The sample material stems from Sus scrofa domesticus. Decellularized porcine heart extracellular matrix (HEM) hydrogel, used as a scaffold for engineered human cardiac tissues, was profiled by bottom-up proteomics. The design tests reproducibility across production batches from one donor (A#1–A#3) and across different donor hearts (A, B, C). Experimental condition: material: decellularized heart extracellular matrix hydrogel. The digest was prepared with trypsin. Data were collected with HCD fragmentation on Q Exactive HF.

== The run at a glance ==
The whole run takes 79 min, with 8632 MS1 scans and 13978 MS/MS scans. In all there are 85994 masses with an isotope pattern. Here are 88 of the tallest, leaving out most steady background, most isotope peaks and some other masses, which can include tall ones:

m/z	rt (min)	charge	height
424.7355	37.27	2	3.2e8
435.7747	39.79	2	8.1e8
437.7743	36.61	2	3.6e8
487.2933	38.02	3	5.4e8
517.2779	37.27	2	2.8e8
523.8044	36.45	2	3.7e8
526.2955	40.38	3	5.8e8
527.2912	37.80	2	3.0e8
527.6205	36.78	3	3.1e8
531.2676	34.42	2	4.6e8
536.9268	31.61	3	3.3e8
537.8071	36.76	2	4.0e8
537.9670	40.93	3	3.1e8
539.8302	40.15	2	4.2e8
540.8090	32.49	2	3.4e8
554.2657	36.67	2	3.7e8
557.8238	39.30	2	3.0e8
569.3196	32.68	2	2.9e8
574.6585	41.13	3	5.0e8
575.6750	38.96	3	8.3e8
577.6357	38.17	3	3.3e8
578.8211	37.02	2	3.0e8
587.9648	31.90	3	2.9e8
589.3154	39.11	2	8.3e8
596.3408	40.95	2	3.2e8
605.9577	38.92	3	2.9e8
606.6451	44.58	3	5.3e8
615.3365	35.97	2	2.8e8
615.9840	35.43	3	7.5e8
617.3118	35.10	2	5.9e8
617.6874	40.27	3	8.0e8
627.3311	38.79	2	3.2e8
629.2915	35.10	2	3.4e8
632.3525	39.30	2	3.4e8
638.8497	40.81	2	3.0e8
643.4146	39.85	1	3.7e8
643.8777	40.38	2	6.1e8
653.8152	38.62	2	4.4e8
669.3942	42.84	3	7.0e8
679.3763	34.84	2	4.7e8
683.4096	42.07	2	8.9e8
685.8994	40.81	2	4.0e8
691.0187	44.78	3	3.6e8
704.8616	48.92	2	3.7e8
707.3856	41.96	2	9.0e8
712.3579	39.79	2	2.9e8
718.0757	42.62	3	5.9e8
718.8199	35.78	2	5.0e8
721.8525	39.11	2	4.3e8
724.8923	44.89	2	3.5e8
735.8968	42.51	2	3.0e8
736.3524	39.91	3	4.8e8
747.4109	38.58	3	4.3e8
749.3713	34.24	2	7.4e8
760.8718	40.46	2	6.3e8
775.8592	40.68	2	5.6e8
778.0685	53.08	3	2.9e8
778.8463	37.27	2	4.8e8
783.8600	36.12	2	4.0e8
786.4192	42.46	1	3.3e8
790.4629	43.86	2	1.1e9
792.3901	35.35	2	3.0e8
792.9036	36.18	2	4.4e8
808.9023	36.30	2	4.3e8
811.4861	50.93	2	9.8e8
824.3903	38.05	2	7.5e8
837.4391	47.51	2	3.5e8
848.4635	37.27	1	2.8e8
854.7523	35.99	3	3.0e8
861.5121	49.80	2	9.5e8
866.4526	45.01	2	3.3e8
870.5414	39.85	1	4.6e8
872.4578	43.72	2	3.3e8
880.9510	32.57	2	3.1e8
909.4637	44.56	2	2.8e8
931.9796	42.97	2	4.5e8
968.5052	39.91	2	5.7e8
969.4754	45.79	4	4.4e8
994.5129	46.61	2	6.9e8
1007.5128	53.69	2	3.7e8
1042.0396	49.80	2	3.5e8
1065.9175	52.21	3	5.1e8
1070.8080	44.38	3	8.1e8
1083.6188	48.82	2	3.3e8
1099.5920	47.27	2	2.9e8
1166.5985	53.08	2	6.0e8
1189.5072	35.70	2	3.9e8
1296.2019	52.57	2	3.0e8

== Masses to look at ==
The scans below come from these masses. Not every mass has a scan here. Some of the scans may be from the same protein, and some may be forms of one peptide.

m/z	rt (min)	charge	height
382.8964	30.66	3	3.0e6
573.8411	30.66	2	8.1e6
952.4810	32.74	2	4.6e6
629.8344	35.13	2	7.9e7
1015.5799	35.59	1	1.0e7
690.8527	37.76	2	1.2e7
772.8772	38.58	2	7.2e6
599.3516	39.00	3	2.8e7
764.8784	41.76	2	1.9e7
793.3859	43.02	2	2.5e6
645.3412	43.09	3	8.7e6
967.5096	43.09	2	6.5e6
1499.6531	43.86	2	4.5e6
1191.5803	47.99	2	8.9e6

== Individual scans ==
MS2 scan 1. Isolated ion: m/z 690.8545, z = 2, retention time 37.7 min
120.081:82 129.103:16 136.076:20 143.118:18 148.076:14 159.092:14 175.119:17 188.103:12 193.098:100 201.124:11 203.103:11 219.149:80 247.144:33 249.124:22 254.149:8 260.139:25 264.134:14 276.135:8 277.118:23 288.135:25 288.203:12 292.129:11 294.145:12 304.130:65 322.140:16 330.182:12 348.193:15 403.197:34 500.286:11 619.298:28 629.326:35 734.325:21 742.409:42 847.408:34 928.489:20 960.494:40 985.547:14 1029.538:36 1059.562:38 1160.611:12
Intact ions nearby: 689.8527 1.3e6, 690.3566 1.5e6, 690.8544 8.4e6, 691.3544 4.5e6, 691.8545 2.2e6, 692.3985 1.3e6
Ranking:
* (cam)-YTVILDNAVC(cam)R, 0.80
Identified fragments:
120.081 82 ?
129.103 16 ?
136.076 20 imm(Y)
143.118 18 ?
148.076 14 ?
159.092 14 ?
175.119 17 y1
188.103 12 ?
193.098 100 a1
201.124 11 TV internal
203.103 11 ?
219.149 80 ?
247.144 33 ?
249.124 22 ?
254.149 8 ?
260.139 25 ?
264.134 14 ?
276.135 8 ?
277.118 23 ?
288.135 25 ?
288.203 12 ?
292.129 11 ?
294.145 12 a2
304.130 65 b2-H2O
322.140 16 b2
330.182 12 ?
348.193 15 ?
403.197 34 b3-H2O
500.286 11 ?
619.298 28 y5
629.326 35 ?
734.325 21 y6
742.409 42 ?
847.408 34 y7
928.489 20 ?
960.494 40 y8
985.547 14 ?
1029.538 36 ?
1059.562 38 y9
1160.611 12 y10

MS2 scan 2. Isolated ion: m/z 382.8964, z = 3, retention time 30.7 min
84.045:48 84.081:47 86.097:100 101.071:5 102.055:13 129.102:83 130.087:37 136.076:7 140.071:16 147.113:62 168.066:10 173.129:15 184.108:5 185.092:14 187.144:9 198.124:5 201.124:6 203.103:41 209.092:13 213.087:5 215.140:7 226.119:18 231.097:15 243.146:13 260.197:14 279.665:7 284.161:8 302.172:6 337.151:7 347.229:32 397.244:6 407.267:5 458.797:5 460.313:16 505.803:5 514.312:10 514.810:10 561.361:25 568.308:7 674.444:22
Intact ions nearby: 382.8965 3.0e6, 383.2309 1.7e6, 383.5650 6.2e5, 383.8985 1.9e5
Ranking:
* TENKLTLSIK, 0.99
Identified fragments:
84.045 48 imm(E-H2O)
84.081 47 imm(K-NH3)
86.097 100 imm(L/I)
101.071 5 ?
102.055 13 imm(E)
129.102 83 y1-H2O
130.087 37 y1-NH3
136.076 7 ?
140.071 16 ?
147.113 62 y1
168.066 10 ?
173.129 15 LS-CO internal
184.108 5 ?
185.092 14 ?
187.144 9 LT-CO internal
198.124 5 ?
201.124 6 LS internal
203.103 41 a2
209.092 13 ?
213.087 5 b2-H2O
215.140 7 LT internal
226.119 18 ?
231.097 15 b2
243.146 13 NK internal
260.197 14 y2
279.665 7 ?
284.161 8 TLS-H2O internal
302.172 6 TLS internal
337.151 7 ?
347.229 32 y3
397.244 6 ?
407.267 5 ?
458.797 5 y8 2+
460.313 16 y4
505.803 5 ?
514.312 10 y9-H2O 2+
514.810 10 y9-H2O 2+ isotope
561.361 25 y5
568.308 7 b5-H2O
674.444 22 y6

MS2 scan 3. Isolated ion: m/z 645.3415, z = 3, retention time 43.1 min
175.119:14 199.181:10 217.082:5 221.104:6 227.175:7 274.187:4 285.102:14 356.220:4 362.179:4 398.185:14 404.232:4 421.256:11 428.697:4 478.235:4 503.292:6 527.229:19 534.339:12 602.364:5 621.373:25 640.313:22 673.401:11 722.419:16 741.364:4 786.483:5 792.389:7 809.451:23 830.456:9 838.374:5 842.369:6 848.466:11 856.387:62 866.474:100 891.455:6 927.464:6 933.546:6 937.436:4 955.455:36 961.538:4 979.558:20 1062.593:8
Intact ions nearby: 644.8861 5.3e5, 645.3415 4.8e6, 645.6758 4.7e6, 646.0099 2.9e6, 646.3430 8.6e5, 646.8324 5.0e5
Ranking:
* M(ox)HIEITDVLGSTSLFVR, 0.98
Identified fragments:
175.119 14 y1
199.181 10 ?
217.082 5 TD internal
221.104 6 b2-CH4SO
227.175 7 ?
274.187 4 y2
285.102 14 b2
356.220 4 IEI internal
362.179 4 b6-H2O 2+
398.185 14 b3
404.232 4 y3-NH3
421.256 11 y3
428.697 4 b7 2+
478.235 4 b8 2+
503.292 6 ?
527.229 19 b4
534.339 12 y4
602.364 5 ?
621.373 25 y5
640.313 22 b5
673.401 11 ?
722.419 16 y6
741.364 4 b6
786.483 5 ?
792.389 7 b7-CH4SO
809.451 23 y7
830.456 9 ?
838.374 5 b7-H2O
842.369 6 ?
848.466 11 y8-H2O
856.387 62 b7
866.474 100 y8
891.455 6 b8-CH4SO
927.464 6 a8
933.546 6 ?
937.436 4 b8-H2O
955.455 36 b8
961.538 4 y9-H2O
979.558 20 y9
1062.593 8 ?

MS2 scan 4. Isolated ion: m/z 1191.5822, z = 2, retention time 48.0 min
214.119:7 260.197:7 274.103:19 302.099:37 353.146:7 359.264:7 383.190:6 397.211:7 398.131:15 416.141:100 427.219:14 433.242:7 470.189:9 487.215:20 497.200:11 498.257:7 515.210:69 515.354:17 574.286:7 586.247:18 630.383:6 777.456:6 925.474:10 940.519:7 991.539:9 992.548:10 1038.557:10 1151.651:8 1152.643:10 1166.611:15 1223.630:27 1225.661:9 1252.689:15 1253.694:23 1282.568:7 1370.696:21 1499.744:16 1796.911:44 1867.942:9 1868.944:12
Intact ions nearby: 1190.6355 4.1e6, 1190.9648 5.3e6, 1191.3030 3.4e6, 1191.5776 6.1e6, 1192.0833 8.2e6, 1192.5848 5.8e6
Ranking:
* (cam)-DENVAPTVEFGPEYFDGVVIK, 0.70
Identified fragments:
214.119 7 NV internal
260.197 7 y2
274.103 19 a2
302.099 37 b2
353.146 7 ?
359.264 7 y3
383.190 6 ?
397.211 7 ?
398.131 15 b3-H2O
416.141 100 b3
427.219 14 PTVE internal
433.242 7 ?
470.189 9 ?
487.215 20 a4
497.200 11 b4-H2O
498.257 7 ?
515.210 69 b4
515.354 17 y5
574.286 7 PTVEF internal
586.247 18 b5
630.383 6 y6
777.456 6 y7
925.474 10 y17-H2O 2+
940.519 7 y8
991.539 9 ?
992.548 10 ?
1038.557 10 ?
1151.651 8 ?
1152.643 10 ?
1166.611 15 y10
1223.630 27 y11
1225.661 9 ?
1252.689 15 ?
1253.694 23 ?
1282.568 7 ?
1370.696 21 y12
1499.744 16 y13
1796.911 44 y16
1867.942 9 y17
1868.944 12 y17 isotope

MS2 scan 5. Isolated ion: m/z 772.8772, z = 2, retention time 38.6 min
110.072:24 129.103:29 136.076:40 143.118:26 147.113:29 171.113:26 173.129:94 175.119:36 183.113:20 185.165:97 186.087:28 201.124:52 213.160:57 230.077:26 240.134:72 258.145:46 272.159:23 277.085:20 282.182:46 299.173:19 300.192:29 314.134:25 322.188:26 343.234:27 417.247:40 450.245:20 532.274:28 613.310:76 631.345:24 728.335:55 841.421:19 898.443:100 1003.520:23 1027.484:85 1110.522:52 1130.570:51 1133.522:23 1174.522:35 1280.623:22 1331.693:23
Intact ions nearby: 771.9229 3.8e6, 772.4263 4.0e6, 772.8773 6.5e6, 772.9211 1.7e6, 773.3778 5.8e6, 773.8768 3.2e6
Ranking:
* VTGLM(ox)EGLDYQFR, 0.99
Identified fragments:
110.072 24 ?
129.103 29 ?
136.076 40 imm(Y)
143.118 26 GL-CO internal
147.113 29 ?
171.113 26 GL internal
173.129 94 a2
175.119 36 y1
183.113 20 b2-H2O
185.165 97 ?
186.087 28 ?
201.124 52 b2
213.160 57 ?
230.077 26 ?
240.134 72 b3-H2O
258.145 46 b3
272.159 23 TGL internal
277.085 20 M(ox)E internal
282.182 46 ?
299.173 19 ?
300.192 29 ?
314.134 25 ?
322.188 26 y2
343.234 27 ?
417.247 40 ?
450.245 20 y3
532.274 28 ?
613.310 76 y4
631.345 24 ?
728.335 55 y5
841.421 19 y6
898.443 100 y7
1003.520 23 ?
1027.484 85 y8
1110.522 52 y9-CH4SO
1130.570 51 ?
1133.522 23 ?
1174.522 35 y9
1280.623 22 y11-CH4SO
1331.693 23 ?

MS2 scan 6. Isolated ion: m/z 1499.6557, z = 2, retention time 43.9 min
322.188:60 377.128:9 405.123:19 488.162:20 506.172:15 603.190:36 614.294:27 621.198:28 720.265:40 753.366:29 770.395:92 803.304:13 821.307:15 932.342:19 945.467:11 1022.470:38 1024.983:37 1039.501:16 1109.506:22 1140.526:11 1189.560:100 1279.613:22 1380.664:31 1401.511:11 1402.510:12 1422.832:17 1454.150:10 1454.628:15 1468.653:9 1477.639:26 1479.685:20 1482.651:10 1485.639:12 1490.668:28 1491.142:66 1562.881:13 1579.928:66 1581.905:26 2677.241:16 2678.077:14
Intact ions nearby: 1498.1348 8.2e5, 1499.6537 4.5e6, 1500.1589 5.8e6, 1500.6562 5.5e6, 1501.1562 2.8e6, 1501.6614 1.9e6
Ranking:
* C(cam)N(-nh3)FTDVTEC(cam)QYTVTGLSPGDRYEFR, 0.40
Identified fragments:
322.188 60 y2
377.128 9 a3
405.123 19 b3
488.162 20 b4-H2O
506.172 15 b4
603.190 36 b5-H2O
614.294 27 y4
621.198 28 b5
720.265 40 b6
753.366 29 y5-NH3
770.395 92 y5
803.304 13 b7-H2O
821.307 15 b7
932.342 19 b8-H2O
945.467 11 ?
1022.470 38 y8-NH3
1024.983 37 y17 2+
1039.501 16 y8
1109.506 22 y9-NH3
1140.526 11 ?
1189.560 100 y20 2+
1279.613 22 y11-NH3
1380.664 31 y12-NH3
1401.511 11 b11
1402.510 12 b11 isotope
1422.832 17 ?
1454.150 10 ?
1454.628 15 ?
1468.653 9 ?
1477.639 26 ?
1479.685 20 ?
1482.651 10 ?
1485.639 12 ?
1490.668 28 ?
1491.142 66 p-NH3 2+
1562.881 13 ?
1579.928 66 ?
1581.905 26 ?
2677.241 16 ?
2678.077 14 ?

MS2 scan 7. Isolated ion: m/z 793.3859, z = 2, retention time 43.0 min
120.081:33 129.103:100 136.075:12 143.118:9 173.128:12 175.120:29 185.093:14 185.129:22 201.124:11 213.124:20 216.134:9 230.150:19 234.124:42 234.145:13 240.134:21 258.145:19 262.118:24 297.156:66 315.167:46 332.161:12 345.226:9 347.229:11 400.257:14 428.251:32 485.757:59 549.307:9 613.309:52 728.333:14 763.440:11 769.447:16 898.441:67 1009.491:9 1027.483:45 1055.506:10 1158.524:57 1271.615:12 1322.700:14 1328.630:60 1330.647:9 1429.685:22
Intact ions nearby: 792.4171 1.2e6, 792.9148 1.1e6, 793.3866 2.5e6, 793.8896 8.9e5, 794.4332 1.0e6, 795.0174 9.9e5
Relative to scan 5, this peptide measures about 41.02 Da heavier. Recurring here: scan 5's y1, y4, y5, y7 and y8.
Ranking:
* (cam)-VTGLMEGLDYQFR, 0.85
Identified fragments:
120.081 33 imm(F)
129.103 100 a1
136.075 12 imm(Y)
143.118 9 ?
173.128 12 ?
175.120 29 y1
185.093 14 ?
185.129 22 ?
201.124 11 ?
213.124 20 ?
216.134 9 ?
230.150 19 a2
234.124 42 ?
234.145 13 ?
240.134 21 b2-H2O
258.145 19 b2
262.118 24 ?
297.156 66 b3-H2O
315.167 46 b3
332.161 12 ?
345.226 9 ?
347.229 11 ?
400.257 14 a4
428.251 32 b4
485.757 59 ?
549.307 9 ?
613.309 52 y4
728.333 14 y5
763.440 11 ?
769.447 16 ?
898.441 67 y7
1009.491 9 ?
1027.483 45 y8
1055.506 10 ?
1158.524 57 y9
1271.615 12 y10
1322.700 14 ?
1328.630 60 y11
1330.647 9 ?
1429.685 22 y12

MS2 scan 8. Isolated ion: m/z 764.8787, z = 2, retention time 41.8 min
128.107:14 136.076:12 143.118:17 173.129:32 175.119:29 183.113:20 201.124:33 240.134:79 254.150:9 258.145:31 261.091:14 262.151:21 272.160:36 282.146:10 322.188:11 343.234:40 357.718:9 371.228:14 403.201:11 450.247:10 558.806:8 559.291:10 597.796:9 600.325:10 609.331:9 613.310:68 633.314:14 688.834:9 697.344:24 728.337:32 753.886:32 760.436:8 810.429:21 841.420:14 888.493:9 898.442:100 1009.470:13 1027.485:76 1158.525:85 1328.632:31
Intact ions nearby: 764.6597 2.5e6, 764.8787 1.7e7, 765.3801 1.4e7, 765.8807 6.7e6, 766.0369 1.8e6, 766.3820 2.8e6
Relative to scan 7, this peptide measures about 57.01 Da lighter. Recurring here: that scan's y1, y4, y5, y7, y8, y9 and y11. Moved by the same mass: that scan's b3 to 258.145, b4 to 371.228.
Ranking:
* VTGLMEGLDYQFR, 0.99
Identified fragments:
128.107 14 ?
136.076 12 imm(Y)
143.118 17 ?
173.129 32 a2
175.119 29 y1
183.113 20 b2-H2O
201.124 33 b2
240.134 79 b3-H2O
254.150 9 TGL-H2O internal
258.145 31 b3
261.091 14 ME internal
262.151 21 ?
272.160 36 TGL internal
282.146 10 ?
322.188 11 y2
343.234 40 a4
357.718 9 ?
371.228 14 b4
403.201 11 TGLM internal
450.247 10 y3
558.806 8 ?
559.291 10 ?
597.796 9 ?
600.325 10 ?
609.331 9 ?
613.310 68 y4
633.314 14 ?
688.834 9 ?
697.344 24 ?
728.337 32 y5
753.886 32 ?
760.436 8 ?
810.429 21 ?
841.420 14 y6
888.493 9 ?
898.442 100 y7
1009.470 13 y8-H2O
1027.485 76 y8
1158.525 85 y9
1328.632 31 y11

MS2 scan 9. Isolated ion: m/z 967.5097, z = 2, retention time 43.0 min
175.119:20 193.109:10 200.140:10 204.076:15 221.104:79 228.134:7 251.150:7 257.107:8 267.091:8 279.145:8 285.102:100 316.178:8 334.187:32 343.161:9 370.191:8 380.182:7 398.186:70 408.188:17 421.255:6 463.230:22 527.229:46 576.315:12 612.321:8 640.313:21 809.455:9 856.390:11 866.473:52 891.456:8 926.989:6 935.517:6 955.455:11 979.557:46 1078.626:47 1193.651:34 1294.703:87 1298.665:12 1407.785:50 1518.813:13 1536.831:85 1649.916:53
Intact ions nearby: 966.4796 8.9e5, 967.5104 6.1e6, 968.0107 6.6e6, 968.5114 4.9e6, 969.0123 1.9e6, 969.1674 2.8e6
The same neutral mass as scan 3, in a different charge state and at about the same time. Recurring here: that scan's b5, b7, b8, y1, y3, y7, y8 and y9.
Ranking:
* M(ox)HIEITDVLGSTSLFVR, 0.99
Identified fragments:
175.119 20 y1
193.109 10 ?
200.140 10 ?
204.076 15 ?
221.104 79 b2-CH4SO
228.134 7 ?
251.150 7 HI internal
257.107 8 a2
267.091 8 b2-H2O
279.145 8 ?
285.102 100 b2
316.178 8 ?
334.187 32 b3-CH4SO
343.161 9 ?
370.191 8 a3
380.182 7 ?
398.186 70 b3
408.188 17 ?
421.255 6 y3
463.230 22 b4-CH4SO
527.229 46 b4
576.315 12 b5-CH4SO
612.321 8 a5
640.313 21 b5
809.455 9 y7
856.390 11 b7
866.473 52 y8
891.456 8 b8-CH4SO
926.989 6 ?
935.517 6 ?
955.455 11 b8
979.557 46 y9
1078.626 47 y10
1193.651 34 y11
1294.703 87 y12
1298.665 12 ?
1407.785 50 y13
1518.813 13 y14-H2O
1536.831 85 y14
1649.916 53 y15

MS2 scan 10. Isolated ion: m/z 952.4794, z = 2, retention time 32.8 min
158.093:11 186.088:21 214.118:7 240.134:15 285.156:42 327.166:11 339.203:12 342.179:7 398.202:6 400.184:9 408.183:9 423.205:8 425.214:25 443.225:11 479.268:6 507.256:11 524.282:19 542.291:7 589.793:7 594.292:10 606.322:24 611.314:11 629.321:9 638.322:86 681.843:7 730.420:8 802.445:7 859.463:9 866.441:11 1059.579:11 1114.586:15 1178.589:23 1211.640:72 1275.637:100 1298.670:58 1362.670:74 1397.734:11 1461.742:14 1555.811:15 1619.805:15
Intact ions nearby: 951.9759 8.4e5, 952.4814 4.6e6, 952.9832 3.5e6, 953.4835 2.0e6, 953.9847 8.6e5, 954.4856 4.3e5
Ranking:
* NAVGTVSPPSQSSGVIM(ox)TR, 0.99
Identified fragments:
158.093 11 a2
186.088 21 b2
214.118 7 ?
240.134 15 ?
285.156 42 b3
327.166 11 ?
339.203 12 ?
342.179 7 b4
398.202 6 ?
400.184 9 PSQS internal
408.183 9 ?
423.205 8 y3
425.214 25 b5-H2O
443.225 11 b5
479.268 6 ?
507.256 11 ?
524.282 19 b6-H2O
542.291 7 b6
589.793 7 y11 2+
594.292 10 ?
606.322 24 y12-CH4SO 2+
611.314 11 b7-H2O
629.321 9 b7
638.322 86 y12 2+
681.843 7 y13 2+
730.420 8 ?
802.445 7 y8-CH4SO
859.463 9 ?
866.441 11 y8
1059.579 11 ?
1114.586 15 y11-CH4SO
1178.589 23 y11
1211.640 72 y12-CH4SO
1275.637 100 y12
1298.670 58 y13-CH4SO
1362.670 74 y13
1397.734 11 y14-CH4SO
1461.742 14 y14
1555.811 15 y16-CH4SO
1619.805 15 y16

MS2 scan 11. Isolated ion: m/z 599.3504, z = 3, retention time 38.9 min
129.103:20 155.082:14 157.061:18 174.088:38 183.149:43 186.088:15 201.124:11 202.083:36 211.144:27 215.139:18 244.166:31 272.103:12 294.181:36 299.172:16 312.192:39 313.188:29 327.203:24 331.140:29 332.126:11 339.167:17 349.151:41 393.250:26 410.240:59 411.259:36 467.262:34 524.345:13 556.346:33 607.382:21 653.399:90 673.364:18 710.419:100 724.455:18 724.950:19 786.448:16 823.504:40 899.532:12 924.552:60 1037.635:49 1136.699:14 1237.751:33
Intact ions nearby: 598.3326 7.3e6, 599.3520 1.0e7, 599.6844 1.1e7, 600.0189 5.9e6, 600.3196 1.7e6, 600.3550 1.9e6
Ranking:
* NSFPITVITLGPPSKPK, 0.99
Identified fragments:
129.103 20 y1-H2O
155.082 14 GP internal
157.061 18 ?
174.088 38 a2
183.149 43 PI-CO internal
186.088 15 ?
201.124 11 TV internal
202.083 36 b2
211.144 27 PI internal
215.139 18 IT internal
244.166 31 y2
272.103 12 ?
294.181 36 PIT-H2O internal
299.172 16 ?
312.192 39 PIT internal
313.188 29 PSK internal
327.203 24 y6 2+
331.140 29 b3-H2O
332.126 11 b3-NH3
339.167 17 GPPS internal
349.151 41 b3
393.250 26 ?
410.240 59 PPSK internal
411.259 36 PITV internal
467.262 34 ?
524.345 13 PITVI internal
556.346 33 y5
607.382 21 ?
653.399 90 y6
673.364 18 ?
710.419 100 y7
724.455 18 y14 2+
724.950 19 ?
786.448 16 ?
823.504 40 y8
899.532 12 ?
924.552 60 y9
1037.635 49 y10
1136.699 14 y11
1237.751 33 y12

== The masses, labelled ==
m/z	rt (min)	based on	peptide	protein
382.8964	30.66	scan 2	TENKLTLSIK	Titin (A0A8D0P1X1)
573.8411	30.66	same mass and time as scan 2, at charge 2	TENKLTLSIK	Titin (A0A8D0P1X1)
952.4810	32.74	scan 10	NAVGTVSPPSQSSGVIM(ox)TR	Titin (A0A8D0P1X1)
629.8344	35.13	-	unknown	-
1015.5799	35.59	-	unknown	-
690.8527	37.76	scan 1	(cam)-YTVILDNAVC(cam)R (uncertain)	Titin (A0A8D0P1X1), if the peptide is right
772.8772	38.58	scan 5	VTGLM(ox)EGLDYQFR	Titin (A0A8D0P1X1)
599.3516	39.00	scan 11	NSFPITVITLGPPSKPK	Titin (A0A8D0P1X1)
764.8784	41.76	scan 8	VTGLMEGLDYQFR	Titin (A0A8D0P1X1)
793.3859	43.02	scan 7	(cam)-VTGLMEGLDYQFR	Titin (A0A8D0P1X1)
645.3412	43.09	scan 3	M(ox)HIEITDVLGSTSLFVR	Titin (A0A8D0P1X1)
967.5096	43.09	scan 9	M(ox)HIEITDVLGSTSLFVR	Titin (A0A8D0P1X1)
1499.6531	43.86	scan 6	C(cam)N(-nh3)FTDVTEC(cam)QYTVTGLSPGDRYEFR (only a guess)	Titin (A0A8D0P1X1), if the peptide is right
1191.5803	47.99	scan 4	(cam)-DENVAPTVEFGPEYFDGVVIK (uncertain)	Titin (A0A8D0P1X1), if the peptide is right

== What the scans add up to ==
- Scans 2, 3, 5, 7, 8, 9, 10 and 11: 5 peptides of Titin (A0A8D0P1X1). These scans cover residues 21223-21232, 21253-21269, 21426-21438, 21540-21558 and 21611-21627 of its 27034 residues. Scans 1, 4 and 6 may belong here too.